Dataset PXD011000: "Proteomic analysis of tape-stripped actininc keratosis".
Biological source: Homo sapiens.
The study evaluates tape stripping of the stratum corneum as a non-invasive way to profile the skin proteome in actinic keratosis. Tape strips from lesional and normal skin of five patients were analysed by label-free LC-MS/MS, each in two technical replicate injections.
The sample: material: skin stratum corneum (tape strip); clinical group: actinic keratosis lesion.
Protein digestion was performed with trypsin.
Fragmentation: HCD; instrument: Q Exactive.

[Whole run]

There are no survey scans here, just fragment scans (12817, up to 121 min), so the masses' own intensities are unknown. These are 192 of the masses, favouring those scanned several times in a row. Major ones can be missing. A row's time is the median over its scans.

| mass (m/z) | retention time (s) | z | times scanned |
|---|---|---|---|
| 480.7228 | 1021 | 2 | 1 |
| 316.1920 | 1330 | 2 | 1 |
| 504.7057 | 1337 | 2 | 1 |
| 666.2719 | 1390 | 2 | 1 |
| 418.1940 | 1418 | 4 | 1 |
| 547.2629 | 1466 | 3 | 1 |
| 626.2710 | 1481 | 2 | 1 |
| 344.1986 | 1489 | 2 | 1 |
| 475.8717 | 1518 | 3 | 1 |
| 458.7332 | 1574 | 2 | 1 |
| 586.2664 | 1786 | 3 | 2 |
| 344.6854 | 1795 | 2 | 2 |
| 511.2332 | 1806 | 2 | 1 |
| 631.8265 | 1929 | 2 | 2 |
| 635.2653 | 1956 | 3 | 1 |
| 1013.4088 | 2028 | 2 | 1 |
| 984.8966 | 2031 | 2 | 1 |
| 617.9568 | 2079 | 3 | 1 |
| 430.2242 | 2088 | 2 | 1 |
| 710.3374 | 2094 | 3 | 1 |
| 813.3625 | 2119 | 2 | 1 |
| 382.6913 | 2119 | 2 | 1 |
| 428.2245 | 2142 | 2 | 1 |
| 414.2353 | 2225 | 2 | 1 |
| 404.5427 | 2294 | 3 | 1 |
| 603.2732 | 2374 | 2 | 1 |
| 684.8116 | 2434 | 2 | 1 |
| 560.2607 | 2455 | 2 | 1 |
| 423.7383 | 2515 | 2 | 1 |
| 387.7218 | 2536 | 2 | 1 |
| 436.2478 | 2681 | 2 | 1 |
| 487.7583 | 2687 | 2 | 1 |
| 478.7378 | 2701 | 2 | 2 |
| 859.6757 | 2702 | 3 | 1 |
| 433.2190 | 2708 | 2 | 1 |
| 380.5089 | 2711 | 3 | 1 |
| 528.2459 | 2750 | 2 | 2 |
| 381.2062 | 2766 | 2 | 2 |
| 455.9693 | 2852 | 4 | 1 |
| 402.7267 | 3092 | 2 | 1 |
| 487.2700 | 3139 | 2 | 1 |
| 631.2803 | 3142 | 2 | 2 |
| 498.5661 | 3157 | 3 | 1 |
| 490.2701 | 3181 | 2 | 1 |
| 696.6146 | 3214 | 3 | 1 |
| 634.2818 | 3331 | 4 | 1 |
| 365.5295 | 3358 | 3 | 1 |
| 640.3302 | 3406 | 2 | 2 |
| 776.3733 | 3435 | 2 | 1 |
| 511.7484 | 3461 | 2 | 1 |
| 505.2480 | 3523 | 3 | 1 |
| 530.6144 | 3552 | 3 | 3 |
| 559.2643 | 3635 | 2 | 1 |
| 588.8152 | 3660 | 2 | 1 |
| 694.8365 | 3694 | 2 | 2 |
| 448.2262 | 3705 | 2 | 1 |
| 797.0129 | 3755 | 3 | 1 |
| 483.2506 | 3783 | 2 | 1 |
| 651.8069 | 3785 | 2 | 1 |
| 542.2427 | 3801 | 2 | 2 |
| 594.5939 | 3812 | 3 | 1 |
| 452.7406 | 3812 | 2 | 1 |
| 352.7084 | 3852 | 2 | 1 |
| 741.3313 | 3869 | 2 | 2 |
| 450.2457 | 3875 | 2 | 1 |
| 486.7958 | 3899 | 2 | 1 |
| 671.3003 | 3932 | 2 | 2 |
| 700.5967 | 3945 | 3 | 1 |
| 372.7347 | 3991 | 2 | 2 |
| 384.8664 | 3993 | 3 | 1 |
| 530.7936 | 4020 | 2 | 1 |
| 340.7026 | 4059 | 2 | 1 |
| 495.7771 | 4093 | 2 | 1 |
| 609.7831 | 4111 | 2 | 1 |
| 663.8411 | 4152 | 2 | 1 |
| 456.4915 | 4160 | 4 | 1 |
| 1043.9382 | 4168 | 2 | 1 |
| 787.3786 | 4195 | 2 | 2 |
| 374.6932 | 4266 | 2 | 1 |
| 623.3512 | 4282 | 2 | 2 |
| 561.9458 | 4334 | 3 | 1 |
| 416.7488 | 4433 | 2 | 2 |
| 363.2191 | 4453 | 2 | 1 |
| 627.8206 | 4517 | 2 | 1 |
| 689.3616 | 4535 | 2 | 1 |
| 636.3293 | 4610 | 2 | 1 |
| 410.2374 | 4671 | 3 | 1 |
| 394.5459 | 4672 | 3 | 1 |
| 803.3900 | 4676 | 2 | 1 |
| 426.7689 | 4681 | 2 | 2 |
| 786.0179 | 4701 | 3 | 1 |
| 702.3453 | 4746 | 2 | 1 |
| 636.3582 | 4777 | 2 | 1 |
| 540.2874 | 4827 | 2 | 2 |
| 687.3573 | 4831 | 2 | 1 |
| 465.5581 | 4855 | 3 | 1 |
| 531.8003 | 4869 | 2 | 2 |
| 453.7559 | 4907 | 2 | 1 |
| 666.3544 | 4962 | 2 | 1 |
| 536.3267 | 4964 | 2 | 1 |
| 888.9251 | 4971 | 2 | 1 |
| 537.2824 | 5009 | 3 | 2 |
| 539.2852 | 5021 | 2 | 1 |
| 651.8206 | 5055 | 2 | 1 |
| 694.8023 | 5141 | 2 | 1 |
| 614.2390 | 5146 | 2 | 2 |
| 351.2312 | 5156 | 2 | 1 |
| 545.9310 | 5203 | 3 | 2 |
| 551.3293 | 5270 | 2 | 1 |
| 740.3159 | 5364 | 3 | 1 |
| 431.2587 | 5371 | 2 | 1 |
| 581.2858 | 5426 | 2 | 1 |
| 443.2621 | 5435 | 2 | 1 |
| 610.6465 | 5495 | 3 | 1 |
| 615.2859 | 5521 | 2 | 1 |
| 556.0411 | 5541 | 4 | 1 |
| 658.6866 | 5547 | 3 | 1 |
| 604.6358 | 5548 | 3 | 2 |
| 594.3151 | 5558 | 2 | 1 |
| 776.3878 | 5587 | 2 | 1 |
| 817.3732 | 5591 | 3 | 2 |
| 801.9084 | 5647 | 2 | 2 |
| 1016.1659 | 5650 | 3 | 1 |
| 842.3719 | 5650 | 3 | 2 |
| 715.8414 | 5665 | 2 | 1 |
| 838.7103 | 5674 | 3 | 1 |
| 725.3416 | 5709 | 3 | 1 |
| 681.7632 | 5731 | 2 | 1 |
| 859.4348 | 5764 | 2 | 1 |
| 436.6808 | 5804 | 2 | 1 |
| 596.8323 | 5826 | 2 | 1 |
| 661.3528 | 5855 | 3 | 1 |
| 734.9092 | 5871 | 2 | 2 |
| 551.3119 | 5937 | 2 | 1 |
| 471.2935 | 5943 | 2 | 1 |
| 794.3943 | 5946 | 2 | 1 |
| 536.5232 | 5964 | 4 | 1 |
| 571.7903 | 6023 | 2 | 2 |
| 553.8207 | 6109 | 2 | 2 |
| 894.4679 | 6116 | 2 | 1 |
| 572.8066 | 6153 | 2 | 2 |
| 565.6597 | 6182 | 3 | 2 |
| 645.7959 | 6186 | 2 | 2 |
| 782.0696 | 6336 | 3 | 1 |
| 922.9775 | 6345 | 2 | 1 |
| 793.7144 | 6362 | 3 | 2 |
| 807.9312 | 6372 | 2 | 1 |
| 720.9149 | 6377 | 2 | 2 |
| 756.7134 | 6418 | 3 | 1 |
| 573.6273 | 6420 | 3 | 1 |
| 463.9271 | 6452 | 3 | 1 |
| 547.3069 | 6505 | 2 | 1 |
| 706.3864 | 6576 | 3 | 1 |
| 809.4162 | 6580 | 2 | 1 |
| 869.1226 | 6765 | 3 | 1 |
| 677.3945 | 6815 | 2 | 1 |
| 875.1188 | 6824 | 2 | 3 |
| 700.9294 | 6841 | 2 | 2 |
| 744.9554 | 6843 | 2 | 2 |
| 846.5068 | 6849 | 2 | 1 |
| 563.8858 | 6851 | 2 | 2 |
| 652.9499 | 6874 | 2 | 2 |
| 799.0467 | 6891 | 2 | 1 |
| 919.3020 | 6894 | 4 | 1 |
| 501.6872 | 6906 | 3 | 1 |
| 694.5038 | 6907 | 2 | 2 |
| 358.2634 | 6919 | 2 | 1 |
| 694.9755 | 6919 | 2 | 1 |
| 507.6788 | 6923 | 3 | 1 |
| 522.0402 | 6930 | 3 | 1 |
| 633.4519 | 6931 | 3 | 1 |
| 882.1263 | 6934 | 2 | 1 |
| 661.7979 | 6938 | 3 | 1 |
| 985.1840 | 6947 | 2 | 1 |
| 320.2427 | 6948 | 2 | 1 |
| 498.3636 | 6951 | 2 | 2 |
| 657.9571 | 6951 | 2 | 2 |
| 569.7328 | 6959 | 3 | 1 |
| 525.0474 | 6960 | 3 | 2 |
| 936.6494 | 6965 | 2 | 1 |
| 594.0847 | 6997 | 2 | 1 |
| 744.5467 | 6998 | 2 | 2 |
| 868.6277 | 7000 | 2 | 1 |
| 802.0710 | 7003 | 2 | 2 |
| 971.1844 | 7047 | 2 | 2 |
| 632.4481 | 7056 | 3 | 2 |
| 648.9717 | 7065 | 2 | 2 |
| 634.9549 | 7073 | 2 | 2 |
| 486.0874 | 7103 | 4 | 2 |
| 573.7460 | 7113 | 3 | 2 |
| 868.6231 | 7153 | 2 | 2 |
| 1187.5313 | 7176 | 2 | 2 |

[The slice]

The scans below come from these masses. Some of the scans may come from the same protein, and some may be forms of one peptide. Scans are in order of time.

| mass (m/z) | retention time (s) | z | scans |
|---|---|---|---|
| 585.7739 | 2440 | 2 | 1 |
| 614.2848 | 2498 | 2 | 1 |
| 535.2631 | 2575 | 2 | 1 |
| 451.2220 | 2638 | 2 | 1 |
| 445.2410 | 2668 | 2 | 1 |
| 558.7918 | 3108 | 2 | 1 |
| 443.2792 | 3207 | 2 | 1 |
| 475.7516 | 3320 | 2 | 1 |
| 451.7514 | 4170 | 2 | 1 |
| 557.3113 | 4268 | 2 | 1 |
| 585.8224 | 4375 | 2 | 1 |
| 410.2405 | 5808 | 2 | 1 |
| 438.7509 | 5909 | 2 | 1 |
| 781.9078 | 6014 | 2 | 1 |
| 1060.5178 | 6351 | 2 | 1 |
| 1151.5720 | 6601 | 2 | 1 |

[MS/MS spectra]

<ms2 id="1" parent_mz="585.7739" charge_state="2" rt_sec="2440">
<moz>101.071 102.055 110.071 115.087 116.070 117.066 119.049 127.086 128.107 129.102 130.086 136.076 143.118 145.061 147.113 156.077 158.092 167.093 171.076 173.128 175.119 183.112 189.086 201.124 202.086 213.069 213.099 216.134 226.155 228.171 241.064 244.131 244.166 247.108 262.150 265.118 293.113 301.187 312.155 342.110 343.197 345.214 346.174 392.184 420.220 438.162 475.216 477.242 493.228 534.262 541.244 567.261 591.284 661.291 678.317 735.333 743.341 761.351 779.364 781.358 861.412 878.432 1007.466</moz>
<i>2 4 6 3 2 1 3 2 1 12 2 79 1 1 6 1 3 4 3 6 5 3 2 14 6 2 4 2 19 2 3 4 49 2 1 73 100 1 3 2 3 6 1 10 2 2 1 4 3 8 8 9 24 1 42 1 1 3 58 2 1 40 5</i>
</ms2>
Rank 1: YEVTSGGGGTSR
Posterior probability: 99%
Interpreted peaks: 175.119 y1, 262.150 y2, 420.220 y4, 477.242 y5, 534.262 y6, 591.284 y7, 678.317 y8, 779.364 y9, 878.432 y10, 1007.466 y11, 293.113 b2, 392.184 b3, 493.228 b4, 158.092 y1-NH3, 346.174 y3-NH3, 661.291 y8-NH3, 761.351 y9-H2O, 861.412 y10-NH3, 475.216 b4-H2O, 265.118 a2, 117.066 internal SG-CO, 145.061 internal SG, 171.076 internal TS-H2O, 173.128 internal VT-CO, 183.112 internal VT-H2O, 189.086 internal TS, 201.124 internal VT, 102.055 imm(E), 136.076 imm(Y)

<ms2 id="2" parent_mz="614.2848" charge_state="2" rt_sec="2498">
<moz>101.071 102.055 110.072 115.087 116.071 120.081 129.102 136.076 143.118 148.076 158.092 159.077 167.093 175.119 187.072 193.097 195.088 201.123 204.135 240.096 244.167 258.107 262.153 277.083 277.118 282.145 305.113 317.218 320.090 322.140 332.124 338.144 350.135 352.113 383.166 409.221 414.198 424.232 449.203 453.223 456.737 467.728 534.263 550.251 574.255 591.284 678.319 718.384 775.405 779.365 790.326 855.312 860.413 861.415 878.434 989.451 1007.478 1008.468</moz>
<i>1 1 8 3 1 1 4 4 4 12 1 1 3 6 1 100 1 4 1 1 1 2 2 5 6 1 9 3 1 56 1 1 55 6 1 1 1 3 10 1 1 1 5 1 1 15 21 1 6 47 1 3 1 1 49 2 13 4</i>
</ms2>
Against scan 1, this peptide measures about 57.02 Da heavier. The peaks in common include scan 1's y1, y2, y6, y7, y8, y9, y10 and y11. Moved by the same mass: scan 1's b2 to 350.135, b3 to 449.203, b4 to 550.251.
Rank 1: [+57.0215]-YEVTSGGGGTSR
Posterior probability: 80%
Interpreted peaks: 175.119 y1, 262.153 y2, 534.263 y6, 591.284 y7, 678.319 y8, 779.365 y9, 878.434 y10, 1007.478 y11, 350.135 b2, 449.203 b3, 550.251 b4, 158.092 y1-NH3, 574.255 y7-NH3, 332.124 b2-H2O, 193.097 a1, 322.140 a2, 159.077 internal GT, 201.123 internal VT, 102.055 imm(E), 136.076 imm(Y)

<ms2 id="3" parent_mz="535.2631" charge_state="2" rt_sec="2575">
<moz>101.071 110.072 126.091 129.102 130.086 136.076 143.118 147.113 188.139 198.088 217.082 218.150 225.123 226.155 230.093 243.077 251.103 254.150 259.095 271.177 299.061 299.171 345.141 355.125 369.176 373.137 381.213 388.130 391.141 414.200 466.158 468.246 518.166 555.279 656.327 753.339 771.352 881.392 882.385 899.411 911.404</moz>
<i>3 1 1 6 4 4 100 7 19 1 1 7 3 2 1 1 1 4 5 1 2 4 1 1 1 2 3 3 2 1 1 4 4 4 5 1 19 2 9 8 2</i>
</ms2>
Rank 1: [+57.0215]-LQDTSSYAK
Posterior probability: 85%
Interpreted peaks: 147.113 y1, 218.150 y2, 381.213 y3, 468.246 y4, 555.279 y5, 656.327 y6, 771.352 y7, 899.411 y8, 299.171 b2, 414.200 b3, 129.102 y1-H2O, 130.086 y1-NH3, 753.339 y7-H2O, 881.392 y8-H2O, 882.385 y8-NH3, 143.118 a1, 271.177 a2, 217.082 internal DT, 251.103 internal SY, 345.141 internal QDT, 101.071 imm(Q), 136.076 imm(Y)

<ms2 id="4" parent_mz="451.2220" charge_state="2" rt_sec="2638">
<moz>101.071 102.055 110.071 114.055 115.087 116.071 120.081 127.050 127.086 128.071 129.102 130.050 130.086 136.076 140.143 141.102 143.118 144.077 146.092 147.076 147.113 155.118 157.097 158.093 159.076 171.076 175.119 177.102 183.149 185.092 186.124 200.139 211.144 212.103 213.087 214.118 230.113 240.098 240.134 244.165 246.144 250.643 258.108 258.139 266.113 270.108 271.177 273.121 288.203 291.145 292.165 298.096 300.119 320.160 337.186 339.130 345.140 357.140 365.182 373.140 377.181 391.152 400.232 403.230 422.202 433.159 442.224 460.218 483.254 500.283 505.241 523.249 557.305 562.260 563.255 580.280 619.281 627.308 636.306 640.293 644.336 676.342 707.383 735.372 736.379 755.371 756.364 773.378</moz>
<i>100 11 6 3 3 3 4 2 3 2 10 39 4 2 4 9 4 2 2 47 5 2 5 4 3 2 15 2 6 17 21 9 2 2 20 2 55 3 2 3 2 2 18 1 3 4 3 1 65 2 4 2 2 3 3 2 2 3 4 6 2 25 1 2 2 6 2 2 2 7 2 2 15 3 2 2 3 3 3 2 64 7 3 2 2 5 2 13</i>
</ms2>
Rank 1: [+57.0215]-AESGPDLR
Posterior probability: 85%
Interpreted peaks: 175.119 y1, 288.203 y2, 403.230 y3, 500.283 y4, 250.643 y4^2, 557.305 y5, 644.336 y6, 773.378 y7, 258.108 b2, 345.140 b3, 158.093 y1-NH3, 271.177 y2-NH3, 483.254 y4-NH3, 627.308 y6-NH3, 755.371 y7-H2O, 240.098 b2-H2O, 101.071 a1, 230.113 a2, 185.092 internal PD-CO, 213.087 internal PD, 270.108 internal GPD, 357.140 internal SGPD, 102.055 imm(E)

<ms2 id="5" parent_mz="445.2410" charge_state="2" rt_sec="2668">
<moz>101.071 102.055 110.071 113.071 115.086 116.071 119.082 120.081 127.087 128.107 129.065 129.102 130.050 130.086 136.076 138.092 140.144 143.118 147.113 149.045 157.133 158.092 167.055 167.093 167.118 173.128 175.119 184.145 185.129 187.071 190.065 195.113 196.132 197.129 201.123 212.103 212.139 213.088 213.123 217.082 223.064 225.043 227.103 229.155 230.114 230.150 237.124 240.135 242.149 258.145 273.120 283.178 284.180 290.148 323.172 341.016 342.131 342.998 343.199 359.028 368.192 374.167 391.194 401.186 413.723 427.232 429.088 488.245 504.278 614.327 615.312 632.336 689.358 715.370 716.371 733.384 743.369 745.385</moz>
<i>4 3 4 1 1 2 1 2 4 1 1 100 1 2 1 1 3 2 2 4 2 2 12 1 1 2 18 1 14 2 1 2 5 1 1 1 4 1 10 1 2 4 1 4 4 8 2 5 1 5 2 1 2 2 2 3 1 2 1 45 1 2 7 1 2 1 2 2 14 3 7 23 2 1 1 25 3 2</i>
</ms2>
Rank 1: [+57.0215]-VTQLTDR
Posterior probability: 85%
Interpreted peaks: 175.119 y1, 290.148 y2, 391.194 y3, 504.278 y4, 632.336 y5, 733.384 y6, 258.145 b2, 158.092 y1-NH3, 273.120 y2-NH3, 374.167 y3-NH3, 614.327 y5-H2O, 615.312 y5-NH3, 240.135 b2-H2O, 368.192 b3-H2O, 129.102 a1, 230.150 a2, 212.103 internal TQ-H2O, 217.082 internal TD, 230.114 internal TQ, 242.149 internal QL, 343.199 internal TQL, 101.071 imm(Q)

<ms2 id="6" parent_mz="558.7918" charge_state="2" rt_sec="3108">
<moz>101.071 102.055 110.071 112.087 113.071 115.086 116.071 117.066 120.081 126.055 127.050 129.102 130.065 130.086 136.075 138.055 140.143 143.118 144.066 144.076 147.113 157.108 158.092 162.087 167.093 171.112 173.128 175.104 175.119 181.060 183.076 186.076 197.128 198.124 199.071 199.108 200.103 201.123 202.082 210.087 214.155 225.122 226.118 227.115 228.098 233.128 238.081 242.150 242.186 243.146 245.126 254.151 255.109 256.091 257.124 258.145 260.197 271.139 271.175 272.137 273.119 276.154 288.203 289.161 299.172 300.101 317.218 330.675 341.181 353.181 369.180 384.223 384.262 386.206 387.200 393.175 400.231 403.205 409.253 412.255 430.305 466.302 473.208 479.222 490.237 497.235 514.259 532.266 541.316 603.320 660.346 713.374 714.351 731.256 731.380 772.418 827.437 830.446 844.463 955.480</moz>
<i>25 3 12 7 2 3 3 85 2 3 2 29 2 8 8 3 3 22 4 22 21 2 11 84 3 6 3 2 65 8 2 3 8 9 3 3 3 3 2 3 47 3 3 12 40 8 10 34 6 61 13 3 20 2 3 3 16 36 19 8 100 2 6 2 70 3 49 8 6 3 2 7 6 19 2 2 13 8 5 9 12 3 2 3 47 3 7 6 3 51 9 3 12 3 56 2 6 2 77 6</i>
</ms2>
Rank 1: [+57.0215]-SQLQISNNR
Posterior probability: 70%
Interpreted peaks: 175.119 y1, 289.161 y2, 403.205 y3, 490.237 y4, 603.320 y5, 731.380 y6, 844.463 y7, 273.119 b2, 386.206 b3, 514.259 b4, 157.108 y1-H2O, 158.092 y1-NH3, 272.137 y2-NH3, 473.208 y4-NH3, 713.374 y6-H2O, 714.351 y6-NH3, 827.437 y7-NH3, 255.109 b2-H2O, 256.091 b2-NH3, 369.180 b3-NH3, 497.235 b4-NH3, 117.066 a1, 245.126 a2, 173.128 internal IS-CO, 201.123 internal IS, 202.082 internal SN, 214.155 internal QL-CO, 242.150 internal QL, 101.071 imm(Q), 112.087 imm(R-NH3)

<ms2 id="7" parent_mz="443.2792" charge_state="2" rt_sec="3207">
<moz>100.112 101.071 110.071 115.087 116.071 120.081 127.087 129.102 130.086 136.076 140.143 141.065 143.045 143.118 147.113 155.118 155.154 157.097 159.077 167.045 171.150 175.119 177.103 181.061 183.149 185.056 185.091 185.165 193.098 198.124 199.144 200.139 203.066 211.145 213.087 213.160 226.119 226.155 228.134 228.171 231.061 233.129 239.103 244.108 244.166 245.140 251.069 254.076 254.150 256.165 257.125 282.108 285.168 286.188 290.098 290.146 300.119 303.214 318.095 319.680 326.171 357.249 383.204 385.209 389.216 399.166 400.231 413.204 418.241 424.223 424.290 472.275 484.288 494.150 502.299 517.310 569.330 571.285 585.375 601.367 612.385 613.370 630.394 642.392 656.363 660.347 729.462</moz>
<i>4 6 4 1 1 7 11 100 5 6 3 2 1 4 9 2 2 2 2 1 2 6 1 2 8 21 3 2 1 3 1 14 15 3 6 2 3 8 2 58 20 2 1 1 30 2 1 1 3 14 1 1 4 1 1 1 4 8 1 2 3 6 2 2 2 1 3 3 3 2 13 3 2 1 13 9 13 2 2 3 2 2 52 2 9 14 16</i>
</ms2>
Rank 1: [+57.0215]-VVLVDRK
Posterior probability: 85%
Interpreted peaks: 147.113 y1, 303.214 y2, 418.241 y3, 517.310 y4, 630.394 y5, 729.462 y6, 157.097 b1, 256.165 b2, 130.086 y1-NH3, 286.188 y2-NH3, 400.231 y3-H2O, 612.385 y5-H2O, 613.370 y5-NH3, 129.102 a1, 228.171 a2, 185.165 internal VL-CO, 213.160 internal VL, 484.288 internal LVDR

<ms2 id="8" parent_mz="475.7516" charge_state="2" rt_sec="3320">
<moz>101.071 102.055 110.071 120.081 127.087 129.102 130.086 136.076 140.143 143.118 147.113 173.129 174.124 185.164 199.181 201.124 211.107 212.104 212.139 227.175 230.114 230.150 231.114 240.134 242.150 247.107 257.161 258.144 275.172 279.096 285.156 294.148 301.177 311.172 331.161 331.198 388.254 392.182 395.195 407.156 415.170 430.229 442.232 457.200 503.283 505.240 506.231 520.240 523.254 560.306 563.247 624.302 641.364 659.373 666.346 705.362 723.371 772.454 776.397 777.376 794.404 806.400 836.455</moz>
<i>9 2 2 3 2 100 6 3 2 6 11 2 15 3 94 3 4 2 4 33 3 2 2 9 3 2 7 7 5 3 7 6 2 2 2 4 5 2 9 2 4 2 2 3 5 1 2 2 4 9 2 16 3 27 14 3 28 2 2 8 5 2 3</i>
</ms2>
Rank 1: [+57.0215]-VQYDLQK
Posterior probability: 90%
Interpreted peaks: 147.113 y1, 275.172 y2, 388.254 y3, 503.283 y4, 666.346 y5, 794.404 y6, 285.156 b2, 563.247 b4, 130.086 y1-NH3, 258.144 y2-NH3, 776.397 y6-H2O, 777.376 y6-NH3, 129.102 a1, 257.161 a2, 392.182 internal YDL, 407.156 internal QYD, 520.240 internal QYDL, 101.071 imm(Q), 136.076 imm(Y)

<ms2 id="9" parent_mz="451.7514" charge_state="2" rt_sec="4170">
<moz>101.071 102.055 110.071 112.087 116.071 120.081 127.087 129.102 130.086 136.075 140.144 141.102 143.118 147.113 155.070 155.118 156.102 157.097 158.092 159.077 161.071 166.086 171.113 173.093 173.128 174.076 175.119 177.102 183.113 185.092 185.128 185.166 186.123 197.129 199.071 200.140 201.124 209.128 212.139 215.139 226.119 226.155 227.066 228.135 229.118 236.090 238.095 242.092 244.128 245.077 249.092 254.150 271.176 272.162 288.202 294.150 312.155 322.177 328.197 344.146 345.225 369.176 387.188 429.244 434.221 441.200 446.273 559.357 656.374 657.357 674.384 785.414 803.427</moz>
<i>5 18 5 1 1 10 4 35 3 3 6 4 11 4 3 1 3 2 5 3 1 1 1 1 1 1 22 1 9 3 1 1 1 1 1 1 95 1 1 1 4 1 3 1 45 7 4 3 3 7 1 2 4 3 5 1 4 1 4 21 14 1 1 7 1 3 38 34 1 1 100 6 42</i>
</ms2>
Rank 1: VEDITGLR
Posterior probability: 99%
Interpreted peaks: 175.119 y1, 288.202 y2, 345.225 y3, 446.273 y4, 559.357 y5, 674.384 y6, 803.427 y7, 229.118 b2, 344.146 b3, 158.092 y1-NH3, 271.176 y2-NH3, 328.197 y3-NH3, 429.244 y4-NH3, 656.374 y6-H2O, 657.357 y6-NH3, 785.414 y7-H2O, 201.124 a2, 143.118 internal GL-CO, 159.077 internal TG, 171.113 internal GL, 197.129 internal IT-H2O, 215.139 internal IT, 227.066 internal ED-H2O, 245.077 internal ED, 254.150 internal ITG-H2O, 272.162 internal ITG, 387.188 internal DITG, 102.055 imm(E), 112.087 imm(R-NH3)

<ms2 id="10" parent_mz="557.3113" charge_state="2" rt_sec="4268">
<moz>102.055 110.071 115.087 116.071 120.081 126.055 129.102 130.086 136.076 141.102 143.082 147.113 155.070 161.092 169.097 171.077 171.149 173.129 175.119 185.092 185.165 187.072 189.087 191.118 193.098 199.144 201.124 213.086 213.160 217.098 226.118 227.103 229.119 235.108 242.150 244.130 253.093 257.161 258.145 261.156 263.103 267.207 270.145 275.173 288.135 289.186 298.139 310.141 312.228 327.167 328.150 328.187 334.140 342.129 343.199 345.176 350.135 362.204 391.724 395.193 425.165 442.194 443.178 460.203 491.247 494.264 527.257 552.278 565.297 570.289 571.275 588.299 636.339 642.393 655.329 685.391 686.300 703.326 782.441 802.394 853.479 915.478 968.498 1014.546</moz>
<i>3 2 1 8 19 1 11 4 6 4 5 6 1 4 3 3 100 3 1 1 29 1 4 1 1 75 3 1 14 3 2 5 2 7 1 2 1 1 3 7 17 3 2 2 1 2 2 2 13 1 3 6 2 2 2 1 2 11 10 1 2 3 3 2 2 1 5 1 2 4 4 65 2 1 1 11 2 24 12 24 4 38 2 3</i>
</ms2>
Rank 1: VVIVDPETNK
Posterior probability: 99%
Interpreted peaks: 147.113 y1, 261.156 y2, 362.204 y3, 491.247 y4, 588.299 y5, 703.326 y6, 802.394 y7, 915.478 y8, 1014.546 y9, 199.144 b2, 312.228 b3, 129.102 y1-H2O, 130.086 y1-NH3, 244.130 y2-NH3, 345.176 y3-NH3, 570.289 y5-H2O, 571.275 y5-NH3, 686.300 y6-NH3, 171.149 a2, 185.092 internal DP-CO, 185.165 internal VI-CO, 213.086 internal DP, 213.160 internal VI, 227.103 internal PE, 310.141 internal PET-H2O, 328.150 internal PET, 328.187 internal IVD, 342.129 internal DPE, 442.194 internal PETN, 443.178 internal DPET, 102.055 imm(E)

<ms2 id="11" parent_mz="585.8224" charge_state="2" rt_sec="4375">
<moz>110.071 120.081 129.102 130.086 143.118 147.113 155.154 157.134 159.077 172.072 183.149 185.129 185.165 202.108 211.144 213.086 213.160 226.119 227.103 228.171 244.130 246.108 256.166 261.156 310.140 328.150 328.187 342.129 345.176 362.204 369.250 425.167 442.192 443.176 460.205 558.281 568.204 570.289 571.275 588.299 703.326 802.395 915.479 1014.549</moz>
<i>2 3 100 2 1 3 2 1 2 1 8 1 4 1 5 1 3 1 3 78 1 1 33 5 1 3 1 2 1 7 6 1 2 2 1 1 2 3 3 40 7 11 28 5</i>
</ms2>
Relative to scan 10, this peptide measures about 57.02 Da heavier. Recurring here: scan 10's y1, y2, y3, y5, y6, y7, y8 and y9. Shifted by that mass: that scan's b2 to 256.166, b3 to 369.250.
Rank 1: [+57.0215]-VVIVDPETNK
Posterior probability: 90%
Interpreted peaks: 147.113 y1, 261.156 y2, 362.204 y3, 588.299 y5, 703.326 y6, 802.395 y7, 915.479 y8, 1014.549 y9, 256.166 b2, 369.250 b3, 130.086 y1-NH3, 244.130 y2-NH3, 345.176 y3-NH3, 570.289 y5-H2O, 571.275 y5-NH3, 129.102 a1, 228.171 a2, 185.165 internal VI-CO, 213.086 internal DP, 213.160 internal VI, 227.103 internal PE, 310.140 internal PET-H2O, 328.150 internal PET, 328.187 internal IVD, 342.129 internal DPE, 442.192 internal PETN, 443.176 internal DPET

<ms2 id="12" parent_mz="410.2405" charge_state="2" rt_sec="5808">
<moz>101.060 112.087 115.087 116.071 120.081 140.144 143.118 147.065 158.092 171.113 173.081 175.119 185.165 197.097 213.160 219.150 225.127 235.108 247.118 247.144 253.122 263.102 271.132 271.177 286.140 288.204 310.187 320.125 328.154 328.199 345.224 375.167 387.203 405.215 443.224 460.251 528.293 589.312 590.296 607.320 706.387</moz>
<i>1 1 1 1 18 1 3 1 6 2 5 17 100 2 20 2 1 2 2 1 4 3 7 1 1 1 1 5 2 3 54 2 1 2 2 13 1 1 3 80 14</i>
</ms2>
Rank 1: LVFDGLR
Posterior probability: 99%
Interpreted peaks: 175.119 y1, 288.204 y2, 345.224 y3, 460.251 y4, 607.320 y5, 706.387 y6, 213.160 b2, 158.092 y1-NH3, 271.177 y2-NH3, 328.199 y3-NH3, 443.224 y4-NH3, 589.312 y5-H2O, 590.296 y5-NH3, 185.165 a2, 143.118 internal GL-CO, 171.113 internal GL, 219.150 internal VF-CO, 235.108 internal FD-CO, 247.144 internal VF, 263.102 internal FD, 286.140 internal DGL, 320.125 internal FDG, 112.087 imm(R-NH3), 120.081 imm(F)

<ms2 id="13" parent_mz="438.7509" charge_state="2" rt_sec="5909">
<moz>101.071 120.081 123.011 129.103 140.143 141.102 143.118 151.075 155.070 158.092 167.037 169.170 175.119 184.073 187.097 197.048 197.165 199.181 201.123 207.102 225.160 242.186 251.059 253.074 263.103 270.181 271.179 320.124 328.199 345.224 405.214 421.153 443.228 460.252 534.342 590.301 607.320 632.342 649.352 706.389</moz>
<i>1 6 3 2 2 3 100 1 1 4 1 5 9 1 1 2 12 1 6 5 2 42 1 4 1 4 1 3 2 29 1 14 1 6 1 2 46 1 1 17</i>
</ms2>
Against scan 12, the neutral mass is about 57.02 Da heavier. The peaks in common include that scan's y1, y3, y4, y5 and y6. Moved by the same mass: scan 12's b2 to 270.181.
Rank 1: [+57.0215]-LVFDGLR
Posterior probability: 90%
Interpreted peaks: 175.119 y1, 345.224 y3, 460.252 y4, 607.320 y5, 706.389 y6, 270.181 b2, 158.092 y1-NH3, 271.179 y2-NH3, 328.199 y3-NH3, 443.228 y4-NH3, 143.118 a1, 242.186 a2, 263.103 internal FD, 320.124 internal FDG, 120.081 imm(F)

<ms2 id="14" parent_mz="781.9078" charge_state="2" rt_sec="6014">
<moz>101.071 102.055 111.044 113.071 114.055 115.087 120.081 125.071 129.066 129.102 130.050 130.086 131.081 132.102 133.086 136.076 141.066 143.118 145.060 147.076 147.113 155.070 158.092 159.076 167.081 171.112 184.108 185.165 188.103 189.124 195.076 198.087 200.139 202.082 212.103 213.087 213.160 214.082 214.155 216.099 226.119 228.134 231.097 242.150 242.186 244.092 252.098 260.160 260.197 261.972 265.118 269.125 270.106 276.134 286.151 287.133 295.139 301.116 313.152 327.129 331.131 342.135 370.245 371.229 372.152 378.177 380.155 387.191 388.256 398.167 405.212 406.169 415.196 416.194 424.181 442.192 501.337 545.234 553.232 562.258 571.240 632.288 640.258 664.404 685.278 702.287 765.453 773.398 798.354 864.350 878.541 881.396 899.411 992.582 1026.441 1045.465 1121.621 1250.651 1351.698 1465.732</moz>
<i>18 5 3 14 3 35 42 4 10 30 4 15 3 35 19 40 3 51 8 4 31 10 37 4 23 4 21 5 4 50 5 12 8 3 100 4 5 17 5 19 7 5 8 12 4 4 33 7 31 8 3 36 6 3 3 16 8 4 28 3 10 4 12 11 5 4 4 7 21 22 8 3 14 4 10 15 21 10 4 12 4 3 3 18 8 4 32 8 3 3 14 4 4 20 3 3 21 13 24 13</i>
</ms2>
Rank 1: PNTEENLTYLQLK
Posterior probability: 99%
Interpreted peaks: 147.113 y1, 260.197 y2, 388.256 y3, 501.337 y4, 664.404 y5, 765.453 y6, 878.541 y7, 992.582 y8, 1121.621 y9, 1250.651 y10, 1351.698 y11, 1465.732 y12, 212.103 b2, 313.152 b3, 442.192 b4, 571.240 b5, 685.278 b6, 798.354 b7, 899.411 b8, 129.102 y1-H2O, 130.086 y1-NH3, 242.186 y2-H2O, 370.245 y3-H2O, 371.229 y3-NH3, 195.076 b2-NH3, 295.139 b3-H2O, 424.181 b4-H2O, 553.232 b5-H2O, 881.396 b8-H2O, 1045.465 b9-NH3, 184.108 a2, 773.398 precursor-NH3^2, 188.103 internal NT-CO, 198.087 internal NT-H2O, 200.139 internal NL-CO, 213.087 internal TE-H2O, 214.155 internal LQ-CO, 216.099 internal NT, 228.134 internal NL, 231.097 internal TE, 242.150 internal LQ, 244.092 internal EN, 265.118 internal TY, 405.212 internal YLQ, 101.071 imm(Q), 102.055 imm(E), 136.076 imm(Y)

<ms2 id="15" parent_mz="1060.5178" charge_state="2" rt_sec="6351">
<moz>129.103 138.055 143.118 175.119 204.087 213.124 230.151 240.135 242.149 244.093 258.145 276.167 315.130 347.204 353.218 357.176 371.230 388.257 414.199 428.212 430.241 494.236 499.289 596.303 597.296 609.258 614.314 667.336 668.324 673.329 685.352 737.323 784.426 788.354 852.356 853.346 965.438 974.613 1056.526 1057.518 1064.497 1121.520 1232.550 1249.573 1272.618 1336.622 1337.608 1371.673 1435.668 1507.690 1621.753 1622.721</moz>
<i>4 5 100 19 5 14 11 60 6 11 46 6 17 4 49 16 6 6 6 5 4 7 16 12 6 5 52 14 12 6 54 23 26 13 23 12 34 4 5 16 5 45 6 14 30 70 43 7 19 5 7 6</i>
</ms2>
Rank 1: [+57.0215]-LSLQDAVSQGVIDQDM[+15.9949]ATR
Posterior probability: 70%
Interpreted peaks: 175.119 y1, 276.167 y2, 347.204 y3, 494.236 y4, 609.258 y5, 737.323 y6, 852.356 y7, 965.438 y8, 1064.497 y9, 1121.520 y10, 1249.573 y11, 1336.622 y12, 1435.668 y13, 1621.753 y15, 258.145 b2, 371.230 b3, 499.289 b4, 614.314 b5, 685.352 b6, 784.426 b7, 1056.526 b10, 430.241 y4-CH4SO, 673.329 y6-CH4SO, 788.354 y7-CH4SO, 1232.550 y11-NH3, 1272.618 y12-CH4SO, 240.135 b2-H2O, 353.218 b3-H2O, 596.303 b5-H2O, 597.296 b5-NH3, 667.336 b6-H2O, 668.324 b6-NH3, 143.118 a1, 230.151 a2, 242.149 internal LQ, 244.093 internal QD, 315.130 internal QDA, 357.176 internal LQD, 414.199 internal QDAV, 428.212 internal LQDA

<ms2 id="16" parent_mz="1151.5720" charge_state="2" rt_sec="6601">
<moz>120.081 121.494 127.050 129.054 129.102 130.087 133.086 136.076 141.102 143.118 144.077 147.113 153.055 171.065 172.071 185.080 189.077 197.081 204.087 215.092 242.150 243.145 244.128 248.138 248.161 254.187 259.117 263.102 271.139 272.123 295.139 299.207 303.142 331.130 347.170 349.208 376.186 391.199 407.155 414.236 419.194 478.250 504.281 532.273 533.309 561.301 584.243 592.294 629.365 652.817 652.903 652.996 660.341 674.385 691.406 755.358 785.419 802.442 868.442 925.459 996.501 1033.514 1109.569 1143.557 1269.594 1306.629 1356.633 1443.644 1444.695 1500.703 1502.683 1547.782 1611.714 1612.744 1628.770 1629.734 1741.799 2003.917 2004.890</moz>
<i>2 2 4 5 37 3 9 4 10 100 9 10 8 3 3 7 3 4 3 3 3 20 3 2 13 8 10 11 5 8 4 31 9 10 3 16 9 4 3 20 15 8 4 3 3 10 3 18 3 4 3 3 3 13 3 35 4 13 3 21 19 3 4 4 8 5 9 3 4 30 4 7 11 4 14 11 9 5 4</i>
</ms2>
Rank 1: [+57.0215]-IKDFLQGSSC[+57.0215]IAGIYNETTK
Posterior probability: 70%
Interpreted peaks: 147.113 y1, 248.161 y2, 349.208 y3, 478.250 y4, 592.294 y5, 755.358 y6, 868.442 y7, 925.459 y8, 996.501 y9, 1109.569 y10, 1269.594 y11, 1356.633 y12, 1500.703 y14, 1628.770 y15, 2003.917 y18, 299.207 b2, 414.236 b3, 561.301 b4, 674.385 b5, 802.442 b6, 1033.514 b9, 1306.629 b11, 1547.782 b14, 129.102 y1-H2O, 130.087 y1-NH3, 1611.714 y15-NH3, 785.419 b6-NH3, 143.118 a1, 533.309 a4, 242.150 internal LQ, 244.128 internal KD, 263.102 internal DF, 376.186 internal DFL, 391.199 internal KDF, 407.155 internal YNE, 504.281 internal KDFL, 120.081 imm(F), 136.076 imm(Y)

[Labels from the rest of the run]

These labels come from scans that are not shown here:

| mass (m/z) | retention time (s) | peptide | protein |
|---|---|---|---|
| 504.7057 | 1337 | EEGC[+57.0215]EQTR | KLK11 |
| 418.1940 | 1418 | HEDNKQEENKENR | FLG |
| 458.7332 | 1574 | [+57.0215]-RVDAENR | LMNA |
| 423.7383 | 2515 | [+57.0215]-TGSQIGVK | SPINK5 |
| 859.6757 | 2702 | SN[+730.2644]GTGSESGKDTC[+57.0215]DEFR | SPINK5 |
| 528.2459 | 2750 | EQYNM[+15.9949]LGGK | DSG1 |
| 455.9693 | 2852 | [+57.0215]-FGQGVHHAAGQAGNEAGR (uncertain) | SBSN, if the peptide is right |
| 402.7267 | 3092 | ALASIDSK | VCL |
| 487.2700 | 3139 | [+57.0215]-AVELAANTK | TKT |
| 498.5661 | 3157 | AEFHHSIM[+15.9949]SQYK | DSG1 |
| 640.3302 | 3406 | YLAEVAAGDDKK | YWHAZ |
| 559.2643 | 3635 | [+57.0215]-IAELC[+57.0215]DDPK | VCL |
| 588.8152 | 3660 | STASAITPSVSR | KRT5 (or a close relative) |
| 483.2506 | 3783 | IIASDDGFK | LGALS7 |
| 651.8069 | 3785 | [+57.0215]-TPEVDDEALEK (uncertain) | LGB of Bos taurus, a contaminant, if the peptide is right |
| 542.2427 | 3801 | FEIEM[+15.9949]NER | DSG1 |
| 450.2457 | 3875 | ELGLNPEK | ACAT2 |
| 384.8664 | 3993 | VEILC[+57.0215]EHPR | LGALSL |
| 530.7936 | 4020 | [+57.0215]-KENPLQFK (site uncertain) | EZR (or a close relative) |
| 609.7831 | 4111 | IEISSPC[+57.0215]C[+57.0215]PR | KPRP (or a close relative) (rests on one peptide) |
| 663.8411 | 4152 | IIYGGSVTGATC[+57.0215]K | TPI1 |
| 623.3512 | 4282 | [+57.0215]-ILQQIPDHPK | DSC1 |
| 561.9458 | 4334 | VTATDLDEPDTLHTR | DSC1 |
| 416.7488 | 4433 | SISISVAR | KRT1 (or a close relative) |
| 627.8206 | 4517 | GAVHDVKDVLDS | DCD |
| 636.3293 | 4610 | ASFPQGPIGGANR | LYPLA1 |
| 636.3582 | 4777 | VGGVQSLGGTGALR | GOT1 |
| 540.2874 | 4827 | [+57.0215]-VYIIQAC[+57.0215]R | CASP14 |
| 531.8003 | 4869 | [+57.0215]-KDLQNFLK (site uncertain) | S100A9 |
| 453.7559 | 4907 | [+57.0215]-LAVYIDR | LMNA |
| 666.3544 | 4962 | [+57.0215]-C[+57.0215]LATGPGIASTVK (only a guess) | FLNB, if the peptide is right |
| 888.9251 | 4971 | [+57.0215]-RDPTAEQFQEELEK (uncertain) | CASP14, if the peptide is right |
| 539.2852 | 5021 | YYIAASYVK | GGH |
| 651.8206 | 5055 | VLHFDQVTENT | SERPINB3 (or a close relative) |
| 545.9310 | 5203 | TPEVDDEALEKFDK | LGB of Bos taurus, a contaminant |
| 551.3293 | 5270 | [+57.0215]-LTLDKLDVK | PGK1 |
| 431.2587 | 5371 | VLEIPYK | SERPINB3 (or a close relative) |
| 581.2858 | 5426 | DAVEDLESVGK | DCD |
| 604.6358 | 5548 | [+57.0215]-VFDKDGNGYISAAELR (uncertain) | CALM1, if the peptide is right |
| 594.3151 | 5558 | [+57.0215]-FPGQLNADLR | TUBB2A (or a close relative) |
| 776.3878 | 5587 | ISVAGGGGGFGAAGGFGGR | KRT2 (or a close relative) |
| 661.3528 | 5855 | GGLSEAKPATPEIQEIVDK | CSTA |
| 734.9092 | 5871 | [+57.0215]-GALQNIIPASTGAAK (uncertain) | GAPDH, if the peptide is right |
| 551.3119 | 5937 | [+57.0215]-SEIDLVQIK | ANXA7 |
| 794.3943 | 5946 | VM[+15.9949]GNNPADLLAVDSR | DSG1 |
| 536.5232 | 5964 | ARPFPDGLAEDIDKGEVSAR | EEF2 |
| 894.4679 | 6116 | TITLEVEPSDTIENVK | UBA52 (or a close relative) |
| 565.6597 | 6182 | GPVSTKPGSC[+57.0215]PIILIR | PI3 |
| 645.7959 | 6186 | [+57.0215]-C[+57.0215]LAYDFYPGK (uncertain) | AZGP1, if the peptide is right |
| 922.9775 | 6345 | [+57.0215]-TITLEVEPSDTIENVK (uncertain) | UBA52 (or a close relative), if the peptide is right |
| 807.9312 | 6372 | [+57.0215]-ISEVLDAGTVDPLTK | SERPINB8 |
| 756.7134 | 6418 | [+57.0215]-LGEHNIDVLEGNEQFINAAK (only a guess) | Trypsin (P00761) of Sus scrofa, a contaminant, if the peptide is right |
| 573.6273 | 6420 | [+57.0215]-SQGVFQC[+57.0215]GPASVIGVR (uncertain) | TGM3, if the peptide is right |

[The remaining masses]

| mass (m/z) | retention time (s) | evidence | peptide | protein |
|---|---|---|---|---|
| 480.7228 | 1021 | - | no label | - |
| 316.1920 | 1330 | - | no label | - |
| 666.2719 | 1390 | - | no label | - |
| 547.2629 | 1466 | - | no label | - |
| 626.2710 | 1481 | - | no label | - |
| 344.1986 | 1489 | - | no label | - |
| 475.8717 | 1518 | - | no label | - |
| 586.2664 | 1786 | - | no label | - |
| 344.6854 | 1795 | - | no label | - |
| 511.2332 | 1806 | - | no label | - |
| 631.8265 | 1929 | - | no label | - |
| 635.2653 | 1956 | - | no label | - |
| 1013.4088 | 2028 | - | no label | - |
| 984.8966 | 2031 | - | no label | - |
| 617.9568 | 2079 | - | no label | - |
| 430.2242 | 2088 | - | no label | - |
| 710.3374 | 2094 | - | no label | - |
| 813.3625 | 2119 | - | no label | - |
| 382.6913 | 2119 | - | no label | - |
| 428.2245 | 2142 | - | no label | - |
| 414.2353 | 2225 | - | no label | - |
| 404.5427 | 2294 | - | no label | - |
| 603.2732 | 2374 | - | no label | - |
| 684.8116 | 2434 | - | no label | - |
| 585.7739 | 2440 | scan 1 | YEVTSGGGGTSR | DSP |
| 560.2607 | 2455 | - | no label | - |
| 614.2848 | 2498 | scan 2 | [+57.0215]-YEVTSGGGGTSR (uncertain) | DSP, if the peptide is right |
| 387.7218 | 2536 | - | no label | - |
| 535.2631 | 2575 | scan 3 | [+57.0215]-LQDTSSYAK | DSP |
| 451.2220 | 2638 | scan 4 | [+57.0215]-AESGPDLR | DSP |
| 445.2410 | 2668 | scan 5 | [+57.0215]-VTQLTDR | DSP |
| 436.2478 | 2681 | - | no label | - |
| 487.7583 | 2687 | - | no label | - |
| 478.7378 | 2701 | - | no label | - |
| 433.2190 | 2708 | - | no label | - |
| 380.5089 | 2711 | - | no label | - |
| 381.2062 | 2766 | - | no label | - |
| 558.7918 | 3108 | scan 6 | [+57.0215]-SQLQISNNR (uncertain) | DSP, if the peptide is right |
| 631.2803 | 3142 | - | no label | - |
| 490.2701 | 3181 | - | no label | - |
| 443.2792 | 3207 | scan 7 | [+57.0215]-VVLVDRK | DSP |
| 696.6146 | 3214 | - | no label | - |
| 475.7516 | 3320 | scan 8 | [+57.0215]-VQYDLQK | DSP |
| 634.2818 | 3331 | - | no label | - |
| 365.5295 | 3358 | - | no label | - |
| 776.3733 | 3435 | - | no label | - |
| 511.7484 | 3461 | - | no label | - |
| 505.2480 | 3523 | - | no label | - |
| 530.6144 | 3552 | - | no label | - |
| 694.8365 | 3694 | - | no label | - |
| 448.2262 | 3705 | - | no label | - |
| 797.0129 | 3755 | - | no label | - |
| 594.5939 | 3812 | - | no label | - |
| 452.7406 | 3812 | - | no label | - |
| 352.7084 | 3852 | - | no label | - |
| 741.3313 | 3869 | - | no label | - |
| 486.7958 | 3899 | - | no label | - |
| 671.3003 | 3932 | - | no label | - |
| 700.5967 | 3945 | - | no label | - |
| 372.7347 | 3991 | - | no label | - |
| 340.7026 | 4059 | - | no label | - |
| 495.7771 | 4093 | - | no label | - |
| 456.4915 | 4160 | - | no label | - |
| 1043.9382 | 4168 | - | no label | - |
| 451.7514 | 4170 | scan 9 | VEDITGLR | DSP |
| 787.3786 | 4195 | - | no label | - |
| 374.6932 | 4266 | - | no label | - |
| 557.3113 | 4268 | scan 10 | VVIVDPETNK | DSP |
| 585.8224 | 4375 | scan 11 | [+57.0215]-VVIVDPETNK | DSP |
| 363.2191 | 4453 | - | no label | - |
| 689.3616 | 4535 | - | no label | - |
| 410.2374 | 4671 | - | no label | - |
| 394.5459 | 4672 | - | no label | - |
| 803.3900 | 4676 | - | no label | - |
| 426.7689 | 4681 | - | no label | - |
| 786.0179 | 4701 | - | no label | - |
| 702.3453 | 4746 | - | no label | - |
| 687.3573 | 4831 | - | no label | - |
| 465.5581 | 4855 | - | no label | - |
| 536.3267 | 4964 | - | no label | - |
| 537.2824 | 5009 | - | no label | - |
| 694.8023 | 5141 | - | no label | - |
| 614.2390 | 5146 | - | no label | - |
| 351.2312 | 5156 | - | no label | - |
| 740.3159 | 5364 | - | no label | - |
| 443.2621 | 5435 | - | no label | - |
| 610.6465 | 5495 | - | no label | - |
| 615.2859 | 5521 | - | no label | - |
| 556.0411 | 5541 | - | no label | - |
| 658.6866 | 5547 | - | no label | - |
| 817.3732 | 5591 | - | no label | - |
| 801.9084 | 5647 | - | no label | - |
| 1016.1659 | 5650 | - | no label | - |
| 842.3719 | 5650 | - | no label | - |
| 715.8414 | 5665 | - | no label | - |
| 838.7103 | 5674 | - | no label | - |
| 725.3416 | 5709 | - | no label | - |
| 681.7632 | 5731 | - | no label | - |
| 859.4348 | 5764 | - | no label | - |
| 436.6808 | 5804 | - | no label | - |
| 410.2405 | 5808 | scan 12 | LVFDGLR | DSP |
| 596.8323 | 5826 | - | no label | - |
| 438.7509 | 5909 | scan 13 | [+57.0215]-LVFDGLR | DSP |
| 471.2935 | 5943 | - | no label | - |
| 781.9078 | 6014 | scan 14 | PNTEENLTYLQLK | DSP |
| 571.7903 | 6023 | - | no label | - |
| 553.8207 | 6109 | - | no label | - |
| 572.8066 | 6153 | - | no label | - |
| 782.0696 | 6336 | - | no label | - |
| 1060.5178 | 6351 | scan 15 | [+57.0215]-LSLQDAVSQGVIDQDM[+15.9949]ATR (uncertain) | DSP, if the peptide is right |
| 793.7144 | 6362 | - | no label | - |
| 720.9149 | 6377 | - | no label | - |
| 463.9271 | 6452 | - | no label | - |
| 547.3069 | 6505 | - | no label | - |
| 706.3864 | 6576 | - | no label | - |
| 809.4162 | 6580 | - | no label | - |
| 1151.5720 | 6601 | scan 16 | [+57.0215]-IKDFLQGSSC[+57.0215]IAGIYNETTK (uncertain) | DSP, if the peptide is right |
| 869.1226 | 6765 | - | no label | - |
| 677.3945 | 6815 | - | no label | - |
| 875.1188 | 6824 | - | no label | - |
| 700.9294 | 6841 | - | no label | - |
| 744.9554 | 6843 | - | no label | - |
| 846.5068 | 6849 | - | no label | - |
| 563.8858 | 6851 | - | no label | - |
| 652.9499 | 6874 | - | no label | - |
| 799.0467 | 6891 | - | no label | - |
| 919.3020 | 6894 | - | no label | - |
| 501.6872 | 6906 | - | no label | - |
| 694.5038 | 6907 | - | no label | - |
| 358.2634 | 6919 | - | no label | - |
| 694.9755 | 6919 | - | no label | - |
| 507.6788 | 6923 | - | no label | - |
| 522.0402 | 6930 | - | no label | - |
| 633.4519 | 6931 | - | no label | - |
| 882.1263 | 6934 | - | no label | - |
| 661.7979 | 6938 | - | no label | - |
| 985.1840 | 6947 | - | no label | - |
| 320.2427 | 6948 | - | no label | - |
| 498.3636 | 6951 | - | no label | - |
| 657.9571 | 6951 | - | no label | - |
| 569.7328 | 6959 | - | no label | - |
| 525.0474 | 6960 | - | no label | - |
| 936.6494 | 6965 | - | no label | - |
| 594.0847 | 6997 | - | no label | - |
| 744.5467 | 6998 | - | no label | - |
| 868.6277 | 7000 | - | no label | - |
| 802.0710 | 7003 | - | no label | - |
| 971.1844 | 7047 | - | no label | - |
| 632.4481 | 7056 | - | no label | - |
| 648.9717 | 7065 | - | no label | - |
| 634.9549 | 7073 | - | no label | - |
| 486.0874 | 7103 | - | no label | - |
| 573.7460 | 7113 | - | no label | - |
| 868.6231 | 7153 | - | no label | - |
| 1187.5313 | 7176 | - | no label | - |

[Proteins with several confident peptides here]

- Scans 1, 3, 4, 5, 7, 8, 9, 10, 11, 12, 13 and 14: 10 peptides of Desmoplakin (DSP, P15924). These scans cover residues 20-39, 860-866, 1510-1516, 1966-1972, 2418-2430, 2466-2475, 2517-2523, 2764-2772 and 2794-2801 of its 2871 residues. Scans 2, 6, 15 and 16 may belong here too.